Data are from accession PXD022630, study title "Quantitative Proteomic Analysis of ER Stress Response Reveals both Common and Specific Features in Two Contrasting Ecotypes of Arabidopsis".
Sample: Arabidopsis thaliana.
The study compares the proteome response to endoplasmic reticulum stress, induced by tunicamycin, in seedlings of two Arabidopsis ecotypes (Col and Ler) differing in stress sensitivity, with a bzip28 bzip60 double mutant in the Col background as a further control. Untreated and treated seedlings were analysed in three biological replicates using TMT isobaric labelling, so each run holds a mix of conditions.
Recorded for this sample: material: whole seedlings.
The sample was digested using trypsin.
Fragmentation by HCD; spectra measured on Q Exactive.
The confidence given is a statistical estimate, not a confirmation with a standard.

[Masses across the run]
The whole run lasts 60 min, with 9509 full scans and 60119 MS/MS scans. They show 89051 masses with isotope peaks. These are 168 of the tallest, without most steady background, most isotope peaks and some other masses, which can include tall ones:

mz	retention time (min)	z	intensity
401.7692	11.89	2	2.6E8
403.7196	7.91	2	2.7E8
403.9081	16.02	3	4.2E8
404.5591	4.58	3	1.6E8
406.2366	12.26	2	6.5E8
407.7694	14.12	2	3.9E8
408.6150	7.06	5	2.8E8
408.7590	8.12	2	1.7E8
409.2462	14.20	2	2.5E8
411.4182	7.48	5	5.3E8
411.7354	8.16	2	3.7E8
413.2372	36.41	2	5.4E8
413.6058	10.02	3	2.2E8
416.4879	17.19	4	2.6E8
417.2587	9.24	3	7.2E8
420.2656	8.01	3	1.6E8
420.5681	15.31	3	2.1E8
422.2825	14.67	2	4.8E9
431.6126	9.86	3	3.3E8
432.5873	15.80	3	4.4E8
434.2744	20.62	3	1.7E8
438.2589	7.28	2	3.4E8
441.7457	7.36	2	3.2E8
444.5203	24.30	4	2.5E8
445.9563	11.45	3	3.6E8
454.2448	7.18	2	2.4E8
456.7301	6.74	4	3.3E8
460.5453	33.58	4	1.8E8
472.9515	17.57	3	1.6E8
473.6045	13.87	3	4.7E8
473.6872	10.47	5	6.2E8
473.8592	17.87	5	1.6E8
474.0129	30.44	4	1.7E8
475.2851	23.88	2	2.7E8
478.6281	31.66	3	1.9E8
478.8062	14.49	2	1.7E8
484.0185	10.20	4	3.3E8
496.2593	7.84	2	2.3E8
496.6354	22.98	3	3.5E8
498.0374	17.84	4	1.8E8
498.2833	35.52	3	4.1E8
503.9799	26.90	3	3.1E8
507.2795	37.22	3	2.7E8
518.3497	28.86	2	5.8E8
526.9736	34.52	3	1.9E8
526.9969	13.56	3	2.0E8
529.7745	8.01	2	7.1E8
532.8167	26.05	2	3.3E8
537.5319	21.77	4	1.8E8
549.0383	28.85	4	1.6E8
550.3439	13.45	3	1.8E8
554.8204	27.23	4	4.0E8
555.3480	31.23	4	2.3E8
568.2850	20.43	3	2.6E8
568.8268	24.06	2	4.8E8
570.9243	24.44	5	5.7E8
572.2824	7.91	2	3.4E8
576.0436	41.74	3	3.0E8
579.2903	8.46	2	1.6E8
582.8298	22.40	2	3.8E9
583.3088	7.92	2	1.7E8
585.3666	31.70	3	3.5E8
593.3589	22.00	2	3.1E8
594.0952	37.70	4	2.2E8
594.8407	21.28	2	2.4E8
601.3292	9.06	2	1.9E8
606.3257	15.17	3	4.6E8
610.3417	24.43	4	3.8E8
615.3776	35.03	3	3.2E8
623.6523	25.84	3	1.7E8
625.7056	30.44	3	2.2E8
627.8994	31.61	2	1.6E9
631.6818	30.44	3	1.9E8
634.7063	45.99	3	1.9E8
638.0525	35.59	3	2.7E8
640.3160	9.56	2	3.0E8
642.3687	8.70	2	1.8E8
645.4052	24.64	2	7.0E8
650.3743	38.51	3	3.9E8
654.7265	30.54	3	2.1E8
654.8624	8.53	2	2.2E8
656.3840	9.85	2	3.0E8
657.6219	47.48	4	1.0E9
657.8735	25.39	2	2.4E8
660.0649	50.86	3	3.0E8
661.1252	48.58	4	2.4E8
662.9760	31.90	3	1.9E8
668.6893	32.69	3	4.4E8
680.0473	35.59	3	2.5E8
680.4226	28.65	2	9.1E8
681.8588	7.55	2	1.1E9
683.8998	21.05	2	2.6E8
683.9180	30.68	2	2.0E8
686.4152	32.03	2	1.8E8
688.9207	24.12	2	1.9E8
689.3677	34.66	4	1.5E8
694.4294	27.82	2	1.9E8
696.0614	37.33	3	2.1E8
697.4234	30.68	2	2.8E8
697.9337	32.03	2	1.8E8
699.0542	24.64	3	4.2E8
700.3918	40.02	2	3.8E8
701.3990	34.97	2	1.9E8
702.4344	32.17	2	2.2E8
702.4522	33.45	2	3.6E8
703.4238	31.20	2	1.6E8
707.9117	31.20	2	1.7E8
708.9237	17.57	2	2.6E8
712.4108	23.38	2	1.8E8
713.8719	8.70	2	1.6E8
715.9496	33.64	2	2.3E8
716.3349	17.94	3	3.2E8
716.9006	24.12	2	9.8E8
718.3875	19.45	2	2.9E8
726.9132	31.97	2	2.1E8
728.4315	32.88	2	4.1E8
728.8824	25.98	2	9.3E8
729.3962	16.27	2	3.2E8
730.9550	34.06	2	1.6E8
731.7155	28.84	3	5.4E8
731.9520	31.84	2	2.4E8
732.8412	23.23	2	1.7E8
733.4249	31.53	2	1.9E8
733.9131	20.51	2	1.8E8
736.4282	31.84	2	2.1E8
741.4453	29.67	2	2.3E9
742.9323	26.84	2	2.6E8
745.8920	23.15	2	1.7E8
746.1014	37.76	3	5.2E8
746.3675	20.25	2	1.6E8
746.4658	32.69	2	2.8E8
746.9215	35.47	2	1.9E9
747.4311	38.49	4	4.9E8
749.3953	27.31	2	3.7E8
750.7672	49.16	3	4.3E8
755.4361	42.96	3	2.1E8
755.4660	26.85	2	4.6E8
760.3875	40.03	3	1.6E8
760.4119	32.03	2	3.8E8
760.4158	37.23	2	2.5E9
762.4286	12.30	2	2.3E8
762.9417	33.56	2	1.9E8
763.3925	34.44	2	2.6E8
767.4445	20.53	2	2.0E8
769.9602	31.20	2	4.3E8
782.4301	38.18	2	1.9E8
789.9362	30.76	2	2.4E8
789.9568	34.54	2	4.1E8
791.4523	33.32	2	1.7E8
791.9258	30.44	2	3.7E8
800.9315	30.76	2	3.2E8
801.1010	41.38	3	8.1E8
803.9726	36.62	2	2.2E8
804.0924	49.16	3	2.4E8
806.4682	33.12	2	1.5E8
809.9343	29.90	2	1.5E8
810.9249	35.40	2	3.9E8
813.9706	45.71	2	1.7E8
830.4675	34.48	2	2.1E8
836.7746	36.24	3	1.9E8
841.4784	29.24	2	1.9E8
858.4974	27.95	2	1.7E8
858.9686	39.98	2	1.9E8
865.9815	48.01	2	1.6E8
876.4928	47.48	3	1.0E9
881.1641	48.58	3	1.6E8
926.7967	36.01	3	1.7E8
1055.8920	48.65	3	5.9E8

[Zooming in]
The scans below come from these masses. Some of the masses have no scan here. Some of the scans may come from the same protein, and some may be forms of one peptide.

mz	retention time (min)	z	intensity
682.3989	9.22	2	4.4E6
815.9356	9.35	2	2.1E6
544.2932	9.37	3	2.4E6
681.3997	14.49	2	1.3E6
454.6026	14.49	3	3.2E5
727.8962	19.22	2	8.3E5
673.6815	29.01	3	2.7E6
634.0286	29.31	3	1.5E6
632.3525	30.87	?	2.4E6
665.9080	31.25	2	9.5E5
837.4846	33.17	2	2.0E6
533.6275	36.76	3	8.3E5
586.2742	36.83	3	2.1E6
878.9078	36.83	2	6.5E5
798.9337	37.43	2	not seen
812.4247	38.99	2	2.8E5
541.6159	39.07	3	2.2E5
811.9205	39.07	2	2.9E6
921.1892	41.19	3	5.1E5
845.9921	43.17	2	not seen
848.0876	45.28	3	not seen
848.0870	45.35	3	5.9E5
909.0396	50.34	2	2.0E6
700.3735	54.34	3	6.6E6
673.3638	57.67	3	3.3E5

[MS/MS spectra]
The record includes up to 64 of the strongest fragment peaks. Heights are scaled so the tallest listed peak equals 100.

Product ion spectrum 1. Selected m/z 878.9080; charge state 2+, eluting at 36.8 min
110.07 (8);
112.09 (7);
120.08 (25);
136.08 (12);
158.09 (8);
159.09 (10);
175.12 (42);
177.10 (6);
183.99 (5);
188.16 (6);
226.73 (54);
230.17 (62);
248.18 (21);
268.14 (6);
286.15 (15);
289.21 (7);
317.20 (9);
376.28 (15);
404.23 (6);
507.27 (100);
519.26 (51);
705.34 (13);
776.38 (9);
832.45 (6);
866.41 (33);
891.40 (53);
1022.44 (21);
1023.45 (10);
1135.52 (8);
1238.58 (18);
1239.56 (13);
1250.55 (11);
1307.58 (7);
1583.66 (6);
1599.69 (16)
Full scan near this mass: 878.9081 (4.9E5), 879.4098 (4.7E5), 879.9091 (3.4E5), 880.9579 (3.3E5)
Identified fragments:
175.12	y1
507.27	y4
866.41	y7
317.20	b1
404.23	b2
519.26	b3
705.34	b4
776.38	b5
891.40	b6
1022.44	b7
1135.52	b8
1250.55	b9
1307.58	b10
158.09	y1-NH3
286.15	y2-NH3
289.21	a1
112.09	R-NH3 immonium
120.08	F immonium
159.09	W immonium
230.17	intact tag
1023.45	b7 13C
Hits:
  [TMT6plex]-SSDWADMIDGFQR	99%
From: hypothetical protein (AT9943_LOCUS12928, A0A7G2EV96)

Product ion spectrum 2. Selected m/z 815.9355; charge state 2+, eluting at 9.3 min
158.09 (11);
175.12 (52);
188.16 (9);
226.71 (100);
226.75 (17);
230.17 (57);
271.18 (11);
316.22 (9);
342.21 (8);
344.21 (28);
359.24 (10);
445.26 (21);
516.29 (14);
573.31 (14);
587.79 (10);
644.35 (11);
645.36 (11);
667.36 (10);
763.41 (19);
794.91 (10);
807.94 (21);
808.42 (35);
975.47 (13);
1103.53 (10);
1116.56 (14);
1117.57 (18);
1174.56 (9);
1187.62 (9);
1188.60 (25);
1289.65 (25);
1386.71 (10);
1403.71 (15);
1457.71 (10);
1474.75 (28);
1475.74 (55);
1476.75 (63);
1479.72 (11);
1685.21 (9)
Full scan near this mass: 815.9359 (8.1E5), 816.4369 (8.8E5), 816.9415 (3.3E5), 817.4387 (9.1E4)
Identified fragments:
175.12	y1
359.24	y3
344.21	b1
445.26	b2
516.29	b3
573.31	b4
644.35	b5
158.09	y1-NH3
271.18	y2-NH3
342.21	y3-NH3
316.22	a1
230.17	intact tag
Hits:
  [TMT6plex]-NTAGASNEQAVALR	99%
From: Probable pectinesterase/pectinesterase inhibitor 17 (PME17, O22149)

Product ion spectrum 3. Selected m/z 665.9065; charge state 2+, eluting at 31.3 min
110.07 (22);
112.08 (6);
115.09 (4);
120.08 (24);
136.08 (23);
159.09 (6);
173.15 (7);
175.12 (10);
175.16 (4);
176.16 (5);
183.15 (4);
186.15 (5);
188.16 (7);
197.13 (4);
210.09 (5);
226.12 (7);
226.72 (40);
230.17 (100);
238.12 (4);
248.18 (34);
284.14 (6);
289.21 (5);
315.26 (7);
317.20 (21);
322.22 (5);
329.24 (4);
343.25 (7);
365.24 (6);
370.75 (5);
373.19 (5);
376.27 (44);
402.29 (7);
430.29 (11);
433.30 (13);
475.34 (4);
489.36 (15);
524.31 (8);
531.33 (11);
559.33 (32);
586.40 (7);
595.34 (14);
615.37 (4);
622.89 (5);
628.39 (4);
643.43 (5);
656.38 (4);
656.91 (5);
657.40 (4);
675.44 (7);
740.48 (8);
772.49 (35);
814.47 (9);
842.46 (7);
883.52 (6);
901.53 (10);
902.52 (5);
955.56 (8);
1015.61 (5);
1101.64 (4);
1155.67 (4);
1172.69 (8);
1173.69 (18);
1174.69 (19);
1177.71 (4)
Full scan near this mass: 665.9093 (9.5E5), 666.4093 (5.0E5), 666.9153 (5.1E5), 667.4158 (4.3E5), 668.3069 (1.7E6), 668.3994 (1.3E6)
Identified fragments:
376.27	y1
489.36	y2
675.44	y3
772.49	y4
901.53	y5
317.20	b1
430.29	b2
559.33	b3
656.38	b4
842.46	b5
955.56	b6
883.52	y5-H2O
289.21	a1
402.29	a2
531.33	a3
628.39	a4
814.47	a5
656.91	p-H2O++
657.40	p-NH3++
159.09	W immonium
230.17	intact tag
902.52	y5 13C
Hits:
  [TMT6plex]-SIEPWLK[TMT6plex]	99%
From: Succinate dehydrogenase [ubiquinone] iron-sulfur subunit 2, mitochondrial (SDH2-2, Q8LB02) (or a close relative)

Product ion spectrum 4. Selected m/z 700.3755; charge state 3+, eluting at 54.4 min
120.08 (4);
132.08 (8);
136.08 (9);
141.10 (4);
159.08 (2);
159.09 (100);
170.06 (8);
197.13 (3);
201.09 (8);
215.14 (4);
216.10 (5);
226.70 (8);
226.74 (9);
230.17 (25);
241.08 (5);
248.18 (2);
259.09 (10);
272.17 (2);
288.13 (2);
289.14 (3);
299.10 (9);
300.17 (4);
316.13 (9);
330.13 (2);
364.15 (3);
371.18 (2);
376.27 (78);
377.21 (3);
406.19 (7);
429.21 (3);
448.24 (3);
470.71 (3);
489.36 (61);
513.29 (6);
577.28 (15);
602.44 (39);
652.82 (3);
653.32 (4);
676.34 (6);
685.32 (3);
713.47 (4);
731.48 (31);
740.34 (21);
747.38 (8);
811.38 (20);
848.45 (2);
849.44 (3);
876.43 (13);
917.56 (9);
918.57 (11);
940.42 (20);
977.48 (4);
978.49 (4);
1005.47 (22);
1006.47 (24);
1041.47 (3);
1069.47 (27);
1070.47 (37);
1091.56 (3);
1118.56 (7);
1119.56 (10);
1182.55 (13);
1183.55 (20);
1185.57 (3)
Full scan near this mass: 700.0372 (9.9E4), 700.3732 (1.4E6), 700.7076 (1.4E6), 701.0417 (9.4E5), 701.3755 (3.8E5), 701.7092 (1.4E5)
Identified fragments:
376.27	y1
489.36	y2
602.44	y3
731.48	y4
917.56	y5
377.21	b1
448.24	b2
577.28	b3
740.34	b4
811.38	b5
940.42	b6
1069.47	b7
1182.55	b8
713.47	y4-H2O
513.29	b3-CH4SO
676.34	b4-CH4SO
747.38	b5-CH4SO
876.43	b6-CH4SO
1005.47	b7-CH4SO
1118.56	b8-CH4SO
1041.47	a7
201.09	int. AE
241.08	int. EE-H2O
259.09	int. EE
272.17	int. LW-CO
288.13	int. WE-CO
300.17	int. LW
316.13	int. WE
330.13	int. AEE
364.15	int. AEY
429.21	int. ELW
136.08	Y immonium
159.09	W immonium
230.17	intact tag
1006.47	b7-CH4SO 13C
Hits:
  [TMT6plex]-M[Oxidation]AEYAEELWELLK[TMT6plex]	99%
From: Ferredoxin--NADP reductase, leaf isozyme 1, chloroplastic (LFNR1, Q9FKW6)

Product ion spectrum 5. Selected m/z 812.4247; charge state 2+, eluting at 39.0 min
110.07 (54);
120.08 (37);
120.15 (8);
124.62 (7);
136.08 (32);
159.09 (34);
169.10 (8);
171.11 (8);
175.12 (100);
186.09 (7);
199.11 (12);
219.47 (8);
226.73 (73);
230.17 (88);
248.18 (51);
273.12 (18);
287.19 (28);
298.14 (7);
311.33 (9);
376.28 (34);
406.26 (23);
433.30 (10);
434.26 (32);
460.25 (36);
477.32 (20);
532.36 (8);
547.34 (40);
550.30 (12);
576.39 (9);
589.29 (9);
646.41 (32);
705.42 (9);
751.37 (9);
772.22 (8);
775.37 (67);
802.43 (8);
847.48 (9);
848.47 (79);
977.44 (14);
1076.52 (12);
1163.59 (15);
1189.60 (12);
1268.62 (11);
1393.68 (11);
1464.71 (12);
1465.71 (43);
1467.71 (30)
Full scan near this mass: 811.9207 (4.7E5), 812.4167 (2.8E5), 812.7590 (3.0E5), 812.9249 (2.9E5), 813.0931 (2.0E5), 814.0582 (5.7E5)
Identified fragments:
175.12	y1
460.25	y4
589.29	y5
775.37	y6
977.44	y8
1076.52	y9
1189.60	y10
287.19	b1
434.26	b2
547.34	b3
646.41	b4
848.47	b6
1163.59	b8
273.12	y2-NH3
406.26	a2
171.11	int. GL
120.08	F immonium
159.09	W immonium
230.17	intact tag
Hits:
  [TMT6plex]-GFLVSDWEGLDR at M+1	99%
From: hypothetical protein (AT9943_LOCUS12928, A0A7G2EV96)

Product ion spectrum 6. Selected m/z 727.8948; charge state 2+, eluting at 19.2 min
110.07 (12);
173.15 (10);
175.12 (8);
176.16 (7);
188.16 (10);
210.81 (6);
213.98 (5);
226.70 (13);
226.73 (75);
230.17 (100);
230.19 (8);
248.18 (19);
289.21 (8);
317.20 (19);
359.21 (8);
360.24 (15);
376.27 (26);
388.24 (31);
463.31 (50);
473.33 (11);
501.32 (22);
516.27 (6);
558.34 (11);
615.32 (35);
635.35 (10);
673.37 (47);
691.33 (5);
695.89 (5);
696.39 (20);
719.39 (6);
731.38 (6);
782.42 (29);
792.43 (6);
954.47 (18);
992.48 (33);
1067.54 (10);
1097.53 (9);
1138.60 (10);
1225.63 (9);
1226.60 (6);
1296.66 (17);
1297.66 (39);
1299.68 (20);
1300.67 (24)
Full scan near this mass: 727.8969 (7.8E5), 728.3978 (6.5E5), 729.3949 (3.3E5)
Identified fragments:
376.27	y1
463.31	y2
635.35	y4
782.42	y5
954.47	y7
1067.54	y8
1138.60	y9
317.20	b1
388.24	b2
501.32	b3
558.34	b4
673.37	b5
992.48	b8
289.21	a1
360.24	a2
473.33	a3
719.39	p-NH3++
230.17	intact tag
Hits:
  [TMT6plex]-SAIGDFGDSK[TMT6plex]	99%
From: Ferredoxin--NADP reductase, leaf isozyme 1, chloroplastic (LFNR1, Q9FKW6)

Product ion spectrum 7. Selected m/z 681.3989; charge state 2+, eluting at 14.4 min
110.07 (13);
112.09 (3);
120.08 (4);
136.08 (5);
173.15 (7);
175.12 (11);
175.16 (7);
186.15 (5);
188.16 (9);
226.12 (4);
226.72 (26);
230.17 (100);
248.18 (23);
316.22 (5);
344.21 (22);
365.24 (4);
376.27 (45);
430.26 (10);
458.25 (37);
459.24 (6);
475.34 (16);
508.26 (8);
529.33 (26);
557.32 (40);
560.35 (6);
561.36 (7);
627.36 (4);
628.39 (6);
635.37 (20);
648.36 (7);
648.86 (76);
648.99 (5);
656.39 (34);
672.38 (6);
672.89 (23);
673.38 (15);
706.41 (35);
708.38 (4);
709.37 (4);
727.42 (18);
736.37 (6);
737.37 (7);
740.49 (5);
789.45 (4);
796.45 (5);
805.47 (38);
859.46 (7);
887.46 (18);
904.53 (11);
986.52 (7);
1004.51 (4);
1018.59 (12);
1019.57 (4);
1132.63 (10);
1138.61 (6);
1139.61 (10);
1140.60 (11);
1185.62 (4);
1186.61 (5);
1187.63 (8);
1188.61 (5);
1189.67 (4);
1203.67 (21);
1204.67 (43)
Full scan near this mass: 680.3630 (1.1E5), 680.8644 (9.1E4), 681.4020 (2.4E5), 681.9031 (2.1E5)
Identified fragments:
376.27	y1
475.34	y2
635.37	y3
706.41	y4
805.47	y5
904.53	y6
1018.59	y7
344.21	b1
458.25	b2
557.32	b3
656.39	b4
727.42	b5
887.46	b6
986.52	b7
316.22	a1
430.26	a2
529.33	a3
628.39	a4
859.46	a6
672.38	p-H2O++
672.89	p-NH3++
230.17	intact tag
673.38	p-NH3++ 13C
Hits:
  [TMT6plex]-NNVVAC[Carbamidomethyl]VK[TMT6plex]	99%
From: hypothetical protein (AT9943_LOCUS12928, A0A7G2EV96)

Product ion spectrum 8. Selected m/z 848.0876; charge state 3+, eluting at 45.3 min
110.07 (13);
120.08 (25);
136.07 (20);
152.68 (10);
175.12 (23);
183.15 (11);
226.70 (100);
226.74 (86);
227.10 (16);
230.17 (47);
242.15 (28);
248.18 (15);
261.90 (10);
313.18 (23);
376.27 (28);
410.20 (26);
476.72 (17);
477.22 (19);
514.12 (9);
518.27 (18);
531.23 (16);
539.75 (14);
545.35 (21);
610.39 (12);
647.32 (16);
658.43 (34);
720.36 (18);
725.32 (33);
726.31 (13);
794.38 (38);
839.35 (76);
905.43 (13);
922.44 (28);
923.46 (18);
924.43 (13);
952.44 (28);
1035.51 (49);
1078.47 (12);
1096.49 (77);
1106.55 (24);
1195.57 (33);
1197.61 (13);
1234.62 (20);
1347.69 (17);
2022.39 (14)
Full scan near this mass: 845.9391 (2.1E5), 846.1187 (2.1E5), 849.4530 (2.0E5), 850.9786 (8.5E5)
Identified fragments:
175.12	y1
518.27	y4
647.32	y5
794.38	y6
922.44	y7
1035.51	y8
1106.55	y9
1234.62	y10
1347.69	y11
725.32	b4
839.35	b5
952.44	b6
1096.49	b8
1195.57	b9
905.43	y7-NH3
1078.47	b8-H2O
242.15	int. IQ
313.18	int. IQA
120.08	F immonium
136.07	Y immonium
230.17	intact tag
923.46	y7 13C
Hits:
  [TMT6plex]-GC[Carbamidomethyl]YDNISGVIQALQFETNQR	99%
From: Jacalin-related lectin 20 (JAL20, O80998)

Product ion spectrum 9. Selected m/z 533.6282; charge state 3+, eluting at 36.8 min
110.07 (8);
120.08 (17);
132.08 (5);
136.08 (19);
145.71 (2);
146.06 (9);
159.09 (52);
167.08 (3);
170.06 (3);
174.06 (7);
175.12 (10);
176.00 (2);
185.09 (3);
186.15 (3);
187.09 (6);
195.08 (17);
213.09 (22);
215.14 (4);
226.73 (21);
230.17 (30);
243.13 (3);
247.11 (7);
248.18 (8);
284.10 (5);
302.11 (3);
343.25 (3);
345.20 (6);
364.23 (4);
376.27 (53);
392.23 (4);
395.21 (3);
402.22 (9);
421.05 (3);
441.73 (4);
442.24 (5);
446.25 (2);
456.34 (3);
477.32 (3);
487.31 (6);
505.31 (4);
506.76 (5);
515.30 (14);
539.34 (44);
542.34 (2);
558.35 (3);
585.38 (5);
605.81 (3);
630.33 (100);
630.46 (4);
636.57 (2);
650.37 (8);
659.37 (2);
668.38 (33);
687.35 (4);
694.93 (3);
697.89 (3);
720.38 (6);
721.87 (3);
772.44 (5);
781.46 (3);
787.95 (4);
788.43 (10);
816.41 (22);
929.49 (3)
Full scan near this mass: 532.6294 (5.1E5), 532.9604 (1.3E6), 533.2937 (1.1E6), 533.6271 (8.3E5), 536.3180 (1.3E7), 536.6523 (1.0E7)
Identified fragments:
376.27	y1
539.34	y2
668.38	y3
781.46	y4
345.20	b1
402.22	b2
515.30	b3
630.33	b4
816.41	b5
929.49	b6
650.37	y3-H2O
487.31	a3
215.14	int. LE-CO
243.13	int. LE
302.11	int. DW
136.08	Y immonium
159.09	W immonium
230.17	intact tag
Hits:
  [TMT6plex]-DGIDWLEYK[TMT6plex] at M+2	99%
From: Ferredoxin--NADP reductase, leaf isozyme 1, chloroplastic (LFNR1, Q9FKW6)

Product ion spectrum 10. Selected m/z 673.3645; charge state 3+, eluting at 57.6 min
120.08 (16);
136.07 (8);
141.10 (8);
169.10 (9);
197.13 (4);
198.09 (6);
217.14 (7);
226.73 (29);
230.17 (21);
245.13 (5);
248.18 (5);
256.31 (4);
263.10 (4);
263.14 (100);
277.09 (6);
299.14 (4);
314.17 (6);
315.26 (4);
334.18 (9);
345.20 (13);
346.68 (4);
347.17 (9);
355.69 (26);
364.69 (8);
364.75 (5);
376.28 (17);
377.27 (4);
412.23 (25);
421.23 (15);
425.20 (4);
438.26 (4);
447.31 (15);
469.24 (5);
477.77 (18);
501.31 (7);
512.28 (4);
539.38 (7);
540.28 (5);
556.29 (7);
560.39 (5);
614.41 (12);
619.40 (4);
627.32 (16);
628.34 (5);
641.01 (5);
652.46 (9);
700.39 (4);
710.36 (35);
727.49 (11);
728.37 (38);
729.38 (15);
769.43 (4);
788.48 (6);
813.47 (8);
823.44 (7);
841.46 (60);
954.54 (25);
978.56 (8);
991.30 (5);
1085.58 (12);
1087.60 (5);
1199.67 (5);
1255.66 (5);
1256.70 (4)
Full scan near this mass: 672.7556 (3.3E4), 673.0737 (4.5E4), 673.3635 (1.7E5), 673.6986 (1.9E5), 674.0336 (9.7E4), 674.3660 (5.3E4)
Identified fragments:
263.14	y2
334.18	y3
345.20	b1
556.29	b3
627.32	b4
728.37	b5
841.46	b6
954.54	b7
1085.58	b8
1255.66	b10
245.13	y2-H2O
710.36	b5-H2O
823.44	b6-H2O
813.47	a6
141.10	int. AP-CO
169.10	int. AP
120.08	F immonium
230.17	intact tag
628.34	b4 13C
729.38	b5 13C
Hits:
  [TMT6plex]-DPNATIIMLGTGTGIAPF	99%
From: Ferredoxin--NADP reductase, leaf isozyme 1, chloroplastic (LFNR1, Q9FKW6)

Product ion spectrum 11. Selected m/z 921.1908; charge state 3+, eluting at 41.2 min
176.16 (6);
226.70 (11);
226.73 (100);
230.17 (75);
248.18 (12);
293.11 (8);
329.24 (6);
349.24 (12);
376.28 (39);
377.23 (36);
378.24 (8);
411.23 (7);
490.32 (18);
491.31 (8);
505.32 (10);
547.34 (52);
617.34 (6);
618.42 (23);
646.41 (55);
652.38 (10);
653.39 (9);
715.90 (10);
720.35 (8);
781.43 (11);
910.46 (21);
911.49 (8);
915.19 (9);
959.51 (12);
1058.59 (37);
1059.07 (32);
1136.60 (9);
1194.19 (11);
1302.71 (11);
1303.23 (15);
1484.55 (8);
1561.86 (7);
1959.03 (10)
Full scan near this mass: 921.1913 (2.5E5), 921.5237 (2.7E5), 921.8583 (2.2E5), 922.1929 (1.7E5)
Identified fragments:
376.28	y1
505.32	y2
652.38	y3
781.43	y4
910.46	y5
715.90	y7++
959.51	y12++
1058.59	y14++
1136.60	y16++
377.23	b1
490.32	b2
547.34	b3
646.41	b4
349.24	a1
618.42	a4
915.19	p-H2O+++
230.17	intact tag
378.24	b1 13C
491.31	b2 13C
Hits:
  [TMT6plex]-FLGVPTSSSLLYK[TMT6plex]EEFEK[TMT6plex]	99%
From: Ferredoxin--NADP reductase, leaf isozyme 1, chloroplastic (LFNR1, Q9FKW6)

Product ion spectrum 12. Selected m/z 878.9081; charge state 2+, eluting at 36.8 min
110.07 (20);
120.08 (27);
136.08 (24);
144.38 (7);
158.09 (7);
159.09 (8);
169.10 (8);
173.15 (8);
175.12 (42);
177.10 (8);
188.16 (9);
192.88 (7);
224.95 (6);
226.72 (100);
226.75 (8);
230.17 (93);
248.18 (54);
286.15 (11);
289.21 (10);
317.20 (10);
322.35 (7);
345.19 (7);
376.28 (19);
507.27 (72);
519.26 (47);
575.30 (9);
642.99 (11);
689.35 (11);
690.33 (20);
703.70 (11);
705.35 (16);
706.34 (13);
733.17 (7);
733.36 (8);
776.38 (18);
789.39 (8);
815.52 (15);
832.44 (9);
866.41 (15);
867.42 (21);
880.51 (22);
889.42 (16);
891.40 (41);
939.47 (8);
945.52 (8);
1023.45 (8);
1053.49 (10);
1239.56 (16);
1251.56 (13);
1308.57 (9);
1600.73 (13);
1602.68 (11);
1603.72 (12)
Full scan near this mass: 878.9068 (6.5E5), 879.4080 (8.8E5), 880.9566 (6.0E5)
Same precursor as scan 1 and at about the same time. Shared peaks include scan 1's b1, b3, b4, b5, b6, y1, y4 and y7.
Identified fragments:
175.12	y1
507.27	y4
866.41	y7
317.20	b1
519.26	b3
705.35	b4
776.38	b5
891.40	b6
158.09	y1-NH3
286.15	y2-NH3
289.21	a1
120.08	F immonium
159.09	W immonium
230.17	intact tag
Hits:
  [TMT6plex]-SSDWADMIDGFQR	99%
From: hypothetical protein (AT9943_LOCUS12928, A0A7G2EV96)

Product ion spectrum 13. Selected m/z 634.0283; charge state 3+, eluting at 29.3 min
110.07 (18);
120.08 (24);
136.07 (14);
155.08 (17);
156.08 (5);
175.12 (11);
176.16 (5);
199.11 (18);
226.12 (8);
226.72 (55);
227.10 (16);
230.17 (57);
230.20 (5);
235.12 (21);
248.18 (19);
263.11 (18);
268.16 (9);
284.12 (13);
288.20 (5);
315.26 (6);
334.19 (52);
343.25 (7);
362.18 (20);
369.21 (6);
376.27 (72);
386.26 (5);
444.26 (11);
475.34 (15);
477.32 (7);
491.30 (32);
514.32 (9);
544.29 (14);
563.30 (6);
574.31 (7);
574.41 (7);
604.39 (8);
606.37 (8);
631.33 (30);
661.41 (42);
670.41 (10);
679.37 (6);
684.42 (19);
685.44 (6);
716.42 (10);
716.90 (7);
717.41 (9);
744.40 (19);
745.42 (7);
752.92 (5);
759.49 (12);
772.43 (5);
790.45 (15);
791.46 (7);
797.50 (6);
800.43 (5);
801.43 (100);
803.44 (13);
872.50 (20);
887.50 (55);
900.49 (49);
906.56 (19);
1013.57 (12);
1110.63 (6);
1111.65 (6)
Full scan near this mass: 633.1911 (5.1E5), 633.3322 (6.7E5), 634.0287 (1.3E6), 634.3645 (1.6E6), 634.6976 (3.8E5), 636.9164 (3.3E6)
Identified fragments:
376.27	y1
491.30	y2
604.39	y3
661.41	y4
790.45	y5
887.50	y6
444.26	y6++
544.29	b3
631.33	b4
744.40	b5
801.43	b6
900.49	b7
1013.57	b8
1110.63	b9
716.42	a5
872.50	a7
199.11	int. PE-CO
227.10	int. PE
284.12	int. PEG
230.17	intact tag
1111.65	b9 13C
Hits:
  [TMT6plex]-EGQSIGVIPEGIDK[TMT6plex]	99%
From: Ferredoxin--NADP reductase, leaf isozyme 1, chloroplastic (LFNR1, Q9FKW6)

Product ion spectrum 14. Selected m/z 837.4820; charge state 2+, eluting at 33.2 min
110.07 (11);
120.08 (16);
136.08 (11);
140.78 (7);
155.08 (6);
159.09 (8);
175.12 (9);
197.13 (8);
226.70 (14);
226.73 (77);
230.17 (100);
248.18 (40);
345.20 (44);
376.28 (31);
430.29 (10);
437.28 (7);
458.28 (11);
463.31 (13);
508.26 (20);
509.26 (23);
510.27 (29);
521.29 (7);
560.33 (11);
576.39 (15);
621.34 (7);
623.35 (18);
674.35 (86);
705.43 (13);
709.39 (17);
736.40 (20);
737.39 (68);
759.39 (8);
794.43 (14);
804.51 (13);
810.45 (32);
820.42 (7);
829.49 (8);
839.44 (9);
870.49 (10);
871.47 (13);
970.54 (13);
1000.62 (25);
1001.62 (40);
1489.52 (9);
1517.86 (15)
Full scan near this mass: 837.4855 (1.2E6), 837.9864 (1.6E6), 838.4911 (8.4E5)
Identified fragments:
376.28	y1
463.31	y2
576.39	y3
705.43	y4
804.51	y5
1000.62	y7
345.20	b1
458.28	b2
674.35	b4
430.29	a2
230.17	intact tag
Hits:
  [TMT6plex]-DLTDPVVELSK[TMT6plex]	90%
From: U1-type domain-containing protein (Q8LDC0)

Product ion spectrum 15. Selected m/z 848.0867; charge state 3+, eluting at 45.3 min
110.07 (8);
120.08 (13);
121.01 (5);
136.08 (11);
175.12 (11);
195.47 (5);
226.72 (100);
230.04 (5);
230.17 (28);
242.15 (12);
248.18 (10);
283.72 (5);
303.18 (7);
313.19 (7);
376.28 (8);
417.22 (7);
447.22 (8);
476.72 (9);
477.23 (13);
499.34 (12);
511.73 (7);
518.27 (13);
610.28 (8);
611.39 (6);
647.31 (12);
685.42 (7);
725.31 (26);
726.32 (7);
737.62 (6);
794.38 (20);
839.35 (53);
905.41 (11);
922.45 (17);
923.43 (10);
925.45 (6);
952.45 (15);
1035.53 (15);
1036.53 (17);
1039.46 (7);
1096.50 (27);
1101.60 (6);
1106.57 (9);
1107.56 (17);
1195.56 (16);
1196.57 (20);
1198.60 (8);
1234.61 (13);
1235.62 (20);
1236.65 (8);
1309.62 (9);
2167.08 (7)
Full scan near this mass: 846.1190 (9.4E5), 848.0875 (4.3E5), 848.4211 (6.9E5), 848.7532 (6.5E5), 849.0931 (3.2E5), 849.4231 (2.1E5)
The same precursor as scan 8 and at about the same time. The peaks in common include scan 8's y1, y4, y5, y6, y7, y8, y9 and y10.
Identified fragments:
175.12	y1
303.18	y2
417.22	y3
518.27	y4
647.31	y5
794.38	y6
922.45	y7
1035.53	y8
1106.57	y9
1234.61	y10
447.22	b2
610.28	b3
725.31	b4
839.35	b5
952.45	b6
1039.46	b7
1096.50	b8
1195.56	b9
905.41	y7-NH3
242.15	int. IQ
313.19	int. IQA
120.08	F immonium
136.08	Y immonium
230.17	intact tag
726.32	b4 13C
1036.53	y8 13C
1196.57	b9 13C
1235.62	y10 13C
Hits:
  [TMT6plex]-GC[Carbamidomethyl]YDNISGVIQALQFETNQR	99%
From: Jacalin-related lectin 20 (JAL20, O80998)

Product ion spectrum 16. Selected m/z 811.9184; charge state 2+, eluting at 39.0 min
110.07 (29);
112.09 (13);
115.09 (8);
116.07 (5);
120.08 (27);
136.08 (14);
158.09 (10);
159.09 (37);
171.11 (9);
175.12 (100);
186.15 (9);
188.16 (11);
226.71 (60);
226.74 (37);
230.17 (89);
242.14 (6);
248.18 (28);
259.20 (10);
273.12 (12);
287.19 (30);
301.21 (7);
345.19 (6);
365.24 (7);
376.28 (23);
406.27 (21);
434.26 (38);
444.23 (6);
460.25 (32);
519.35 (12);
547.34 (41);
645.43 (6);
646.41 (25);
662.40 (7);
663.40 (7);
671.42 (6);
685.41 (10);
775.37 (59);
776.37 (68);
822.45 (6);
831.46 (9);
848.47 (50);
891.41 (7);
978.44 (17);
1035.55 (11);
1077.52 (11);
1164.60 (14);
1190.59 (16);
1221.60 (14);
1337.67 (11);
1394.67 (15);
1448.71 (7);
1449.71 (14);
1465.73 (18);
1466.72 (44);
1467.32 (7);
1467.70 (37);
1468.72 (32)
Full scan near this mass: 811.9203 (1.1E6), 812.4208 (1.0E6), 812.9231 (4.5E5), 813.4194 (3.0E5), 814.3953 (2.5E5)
Identified fragments:
175.12	y1
460.25	y4
775.37	y6
287.19	b1
434.26	b2
547.34	b3
646.41	b4
848.47	b6
1448.71	b11
158.09	y1-NH3
273.12	y2-NH3
259.20	a1
406.27	a2
519.35	a3
171.11	int. GL
112.09	R-NH3 immonium
120.08	F immonium
159.09	W immonium
230.17	intact tag
Hits:
  [TMT6plex]-GFLVSDWEGLDR	99%
From: hypothetical protein (AT9943_LOCUS12928, A0A7G2EV96)

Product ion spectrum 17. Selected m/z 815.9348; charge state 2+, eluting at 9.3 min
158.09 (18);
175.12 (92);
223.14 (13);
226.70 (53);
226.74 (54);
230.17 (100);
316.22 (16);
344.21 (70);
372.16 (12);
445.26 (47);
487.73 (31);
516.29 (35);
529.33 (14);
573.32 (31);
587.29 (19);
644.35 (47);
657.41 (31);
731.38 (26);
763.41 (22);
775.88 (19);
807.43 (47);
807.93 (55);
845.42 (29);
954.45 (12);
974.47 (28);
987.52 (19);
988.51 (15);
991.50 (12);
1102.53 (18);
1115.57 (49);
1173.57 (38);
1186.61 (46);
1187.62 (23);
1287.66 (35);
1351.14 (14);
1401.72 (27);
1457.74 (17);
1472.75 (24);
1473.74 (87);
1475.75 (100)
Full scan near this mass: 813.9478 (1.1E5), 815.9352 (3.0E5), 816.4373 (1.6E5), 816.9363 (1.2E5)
The same precursor as scan 2 and at about the same time. Shared peaks include scan 2's b1, b2, b3, b4, b5 and y1.
Identified fragments:
175.12	y1
529.33	y5
657.41	y6
987.52	y9
1115.57	y11
1186.61	y12
1287.66	y13
344.21	b1
445.26	b2
516.29	b3
573.32	b4
644.35	b5
731.38	b6
845.42	b7
974.47	b8
1102.53	b9
1173.57	b10
158.09	y1-NH3
316.22	a1
807.43	p-NH3++
230.17	intact tag
807.93	p-NH3++ 13C
988.51	y9 13C
1187.62	y12 13C
Hits:
  [TMT6plex]-NTAGASNEQAVALR	99%
From: Probable pectinesterase/pectinesterase inhibitor 17 (PME17, O22149)

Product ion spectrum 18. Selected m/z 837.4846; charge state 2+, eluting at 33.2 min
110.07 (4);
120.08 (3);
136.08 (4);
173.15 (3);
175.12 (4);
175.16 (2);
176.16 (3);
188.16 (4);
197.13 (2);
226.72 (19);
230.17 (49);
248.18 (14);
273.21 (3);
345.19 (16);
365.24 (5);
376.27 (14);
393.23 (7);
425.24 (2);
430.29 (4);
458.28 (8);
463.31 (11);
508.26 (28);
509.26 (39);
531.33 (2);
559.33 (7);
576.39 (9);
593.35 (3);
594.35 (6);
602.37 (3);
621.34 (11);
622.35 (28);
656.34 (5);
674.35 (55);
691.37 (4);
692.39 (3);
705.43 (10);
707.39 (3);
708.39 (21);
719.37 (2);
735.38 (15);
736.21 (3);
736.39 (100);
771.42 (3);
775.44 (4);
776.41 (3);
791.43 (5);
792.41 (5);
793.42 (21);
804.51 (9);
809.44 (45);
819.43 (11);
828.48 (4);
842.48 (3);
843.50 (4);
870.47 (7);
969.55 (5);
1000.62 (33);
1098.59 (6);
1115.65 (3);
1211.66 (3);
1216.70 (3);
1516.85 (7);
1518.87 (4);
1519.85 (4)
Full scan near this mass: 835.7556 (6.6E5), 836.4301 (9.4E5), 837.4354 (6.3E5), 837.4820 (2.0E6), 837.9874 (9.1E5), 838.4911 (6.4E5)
Same precursor as scan 14 and at about the same time. Recurring here: scan 14's b2, b4, y1, y2, y3, y4, y5 and y7.
Identified fragments:
376.27	y1
463.31	y2
576.39	y3
705.43	y4
804.51	y5
1000.62	y7
1115.65	y8
1216.70	y9
345.19	b1
458.28	b2
559.33	b3
674.35	b4
771.42	b5
870.47	b6
969.55	b7
1098.59	b8
1211.66	b9
656.34	b4-H2O
430.29	a2
531.33	a3
842.48	a6
828.48	p-H2O++
425.24	int. PVVE
230.17	intact tag
Hits:
  [TMT6plex]-DLTDPVVELSK[TMT6plex]	99%
From: U1-type domain-containing protein (Q8LDC0)

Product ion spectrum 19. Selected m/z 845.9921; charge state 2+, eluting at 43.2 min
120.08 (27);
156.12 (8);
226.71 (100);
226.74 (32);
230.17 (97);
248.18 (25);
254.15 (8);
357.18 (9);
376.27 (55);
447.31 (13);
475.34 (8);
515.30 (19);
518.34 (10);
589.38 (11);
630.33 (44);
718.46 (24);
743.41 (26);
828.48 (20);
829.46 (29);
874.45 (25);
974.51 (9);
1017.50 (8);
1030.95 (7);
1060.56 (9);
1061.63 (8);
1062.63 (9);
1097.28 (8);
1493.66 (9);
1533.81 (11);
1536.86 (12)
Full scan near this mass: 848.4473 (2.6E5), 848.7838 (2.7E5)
Identified fragments:
376.27	y1
447.31	y2
518.34	y3
718.46	y5
1061.63	y8
515.30	b3
630.33	b4
743.41	b5
874.45	b6
1060.56	b8
230.17	intact tag
1062.63	y8 13C
Hits:
  [TMT6plex]-GIDDIMVSLAAK[TMT6plex]	99%
From: Ferredoxin--NADP reductase, leaf isozyme 1, chloroplastic (LFNR1, Q9FKW6)

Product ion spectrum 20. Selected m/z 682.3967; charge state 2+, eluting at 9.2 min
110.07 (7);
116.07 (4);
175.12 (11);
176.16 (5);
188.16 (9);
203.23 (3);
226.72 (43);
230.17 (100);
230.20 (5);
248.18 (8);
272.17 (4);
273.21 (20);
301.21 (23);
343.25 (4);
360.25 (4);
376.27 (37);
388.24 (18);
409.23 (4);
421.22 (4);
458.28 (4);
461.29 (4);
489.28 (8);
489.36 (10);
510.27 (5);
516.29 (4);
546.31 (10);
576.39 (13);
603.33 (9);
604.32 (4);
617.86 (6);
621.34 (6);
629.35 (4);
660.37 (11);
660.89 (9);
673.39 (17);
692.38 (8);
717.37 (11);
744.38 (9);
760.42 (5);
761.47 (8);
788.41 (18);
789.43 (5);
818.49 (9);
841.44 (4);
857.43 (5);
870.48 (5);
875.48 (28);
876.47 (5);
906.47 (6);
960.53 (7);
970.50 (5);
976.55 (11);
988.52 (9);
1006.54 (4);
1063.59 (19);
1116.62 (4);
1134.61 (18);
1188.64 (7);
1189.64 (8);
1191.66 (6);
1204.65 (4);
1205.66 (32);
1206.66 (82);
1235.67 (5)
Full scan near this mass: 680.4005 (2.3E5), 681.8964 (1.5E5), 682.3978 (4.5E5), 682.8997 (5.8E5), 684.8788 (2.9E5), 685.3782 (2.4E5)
Identified fragments:
376.27	y1
489.36	y2
576.39	y3
761.47	y6
818.49	y7
976.55	y9
1063.59	y10
301.21	b1
388.24	b2
489.28	b3
546.31	b4
603.33	b5
717.37	b7
788.41	b8
988.52	b10
857.43	b9-H2O
970.50	b10-H2O
273.21	a1
360.25	a2
461.29	a3
760.42	a8
960.53	a10
673.39	p-H2O++
230.17	intact tag
604.32	b5 13C
Hits:
  [TMT6plex]-ASTGGGGASLK[TMT6plex]	99%
From: Succinate dehydrogenase [ubiquinone] iron-sulfur subunit 2, mitochondrial (SDH2-2, Q8LB02)

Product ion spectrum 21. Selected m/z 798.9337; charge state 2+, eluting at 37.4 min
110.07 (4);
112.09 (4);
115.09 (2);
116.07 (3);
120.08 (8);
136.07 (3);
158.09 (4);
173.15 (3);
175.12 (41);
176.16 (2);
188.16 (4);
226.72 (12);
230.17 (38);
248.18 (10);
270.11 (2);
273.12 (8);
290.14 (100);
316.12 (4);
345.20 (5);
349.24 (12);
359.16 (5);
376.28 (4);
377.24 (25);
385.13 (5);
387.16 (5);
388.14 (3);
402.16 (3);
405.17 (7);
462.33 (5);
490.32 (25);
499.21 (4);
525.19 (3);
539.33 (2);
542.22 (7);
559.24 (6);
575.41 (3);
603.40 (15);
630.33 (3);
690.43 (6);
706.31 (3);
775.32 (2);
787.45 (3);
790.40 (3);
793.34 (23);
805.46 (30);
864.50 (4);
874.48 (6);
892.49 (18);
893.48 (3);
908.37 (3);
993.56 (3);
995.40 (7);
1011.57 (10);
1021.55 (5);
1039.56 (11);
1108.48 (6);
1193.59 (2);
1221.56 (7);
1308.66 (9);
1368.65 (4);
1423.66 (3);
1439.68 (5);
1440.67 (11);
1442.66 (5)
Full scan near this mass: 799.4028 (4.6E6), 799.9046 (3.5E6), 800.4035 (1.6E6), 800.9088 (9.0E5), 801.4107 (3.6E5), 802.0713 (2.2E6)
Identified fragments:
376.28	y1
539.33	y2
345.20	b1
630.33	b4
1221.56	b8
1193.59	a8
790.40	p-NH3++
136.07	Y immonium
230.17	intact tag
Hits:
  [TMT6plex]-DGIDWLEYK[TMT6plex]	80%
  [TMT6plex]-FLDWTVETLSR at M+1	15%
More than one sequence is compatible with the scan.
From: Ferredoxin--NADP reductase, leaf isozyme 1, chloroplastic (LFNR1, Q9FKW6), if the peptide is right

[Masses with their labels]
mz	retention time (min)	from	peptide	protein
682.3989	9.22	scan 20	[TMT6plex]-ASTGGGGASLK[TMT6plex]	SDH2-2
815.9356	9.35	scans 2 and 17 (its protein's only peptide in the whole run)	[TMT6plex]-NTAGASNEQAVALR	PME17 (rests on one peptide)
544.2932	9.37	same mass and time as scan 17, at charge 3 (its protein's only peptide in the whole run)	[TMT6plex]-NTAGASNEQAVALR	PME17 (rests on one peptide)
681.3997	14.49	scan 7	[TMT6plex]-NNVVAC[Carbamidomethyl]VK[TMT6plex]	hypothetical protein (A0A7G2EV96)
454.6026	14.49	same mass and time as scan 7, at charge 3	[TMT6plex]-NNVVAC[Carbamidomethyl]VK[TMT6plex]	hypothetical protein (A0A7G2EV96)
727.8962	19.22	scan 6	[TMT6plex]-SAIGDFGDSK[TMT6plex]	LFNR1
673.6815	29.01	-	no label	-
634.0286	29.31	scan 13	[TMT6plex]-EGQSIGVIPEGIDK[TMT6plex]	LFNR1
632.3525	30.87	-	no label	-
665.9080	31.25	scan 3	[TMT6plex]-SIEPWLK[TMT6plex]	SDH2-2 (or a close relative)
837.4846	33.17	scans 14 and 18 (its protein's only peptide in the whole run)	[TMT6plex]-DLTDPVVELSK[TMT6plex]	U1-type domain-containing protein (Q8LDC0) (rests on one peptide)
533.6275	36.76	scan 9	[TMT6plex]-DGIDWLEYK[TMT6plex] at M+2	LFNR1
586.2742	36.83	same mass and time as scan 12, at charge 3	[TMT6plex]-SSDWADMIDGFQR	hypothetical protein (A0A7G2EV96)
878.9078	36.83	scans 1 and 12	[TMT6plex]-SSDWADMIDGFQR	hypothetical protein (A0A7G2EV96)
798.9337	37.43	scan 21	[TMT6plex]-DGIDWLEYK[TMT6plex] (uncertain)	LFNR1, if the peptide is right
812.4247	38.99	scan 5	[TMT6plex]-GFLVSDWEGLDR at M+1	hypothetical protein (A0A7G2EV96)
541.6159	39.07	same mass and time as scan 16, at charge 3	[TMT6plex]-GFLVSDWEGLDR	hypothetical protein (A0A7G2EV96)
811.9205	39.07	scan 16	[TMT6plex]-GFLVSDWEGLDR	hypothetical protein (A0A7G2EV96)
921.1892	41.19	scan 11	[TMT6plex]-FLGVPTSSSLLYK[TMT6plex]EEFEK[TMT6plex]	LFNR1
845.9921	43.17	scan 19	[TMT6plex]-GIDDIMVSLAAK[TMT6plex]	LFNR1
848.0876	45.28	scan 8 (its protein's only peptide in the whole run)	[TMT6plex]-GC[Carbamidomethyl]YDNISGVIQALQFETNQR	JAL20 (rests on one peptide)
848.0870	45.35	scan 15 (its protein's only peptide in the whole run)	[TMT6plex]-GC[Carbamidomethyl]YDNISGVIQALQFETNQR	JAL20 (rests on one peptide)
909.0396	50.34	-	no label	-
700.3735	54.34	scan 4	[TMT6plex]-M[Oxidation]AEYAEELWELLK[TMT6plex]	LFNR1
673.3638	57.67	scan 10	[TMT6plex]-DPNATIIMLGTGTGIAPF	LFNR1

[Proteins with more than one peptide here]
- Scans 1, 5, 7, 12 and 16: 3 peptides of hypothetical protein (AT9943_LOCUS12928, A0A7G2EV96). These scans cover residues 45-57, 790-797 and 871-882 of its 1194 residues.
- Scans 3 and 20: 2 peptides of Succinate dehydrogenase [ubiquinone] iron-sulfur subunit 2, mitochondrial (SDH2-2, Q8LB02). These scans cover residues 39-49 and 159-165 of its 280 residues. 1 of the peptides could also come from a close relative.
- Scans 4, 6, 9, 10, 11, 13 and 19: 7 peptides of Ferredoxin--NADP reductase, leaf isozyme 1, chloroplastic (LFNR1, Q9FKW6). These scans cover residues 118-131, 146-155, 206-223, 247-264, 297-309 and 326-346 of its 360 residues. Scan 21 may belong here too.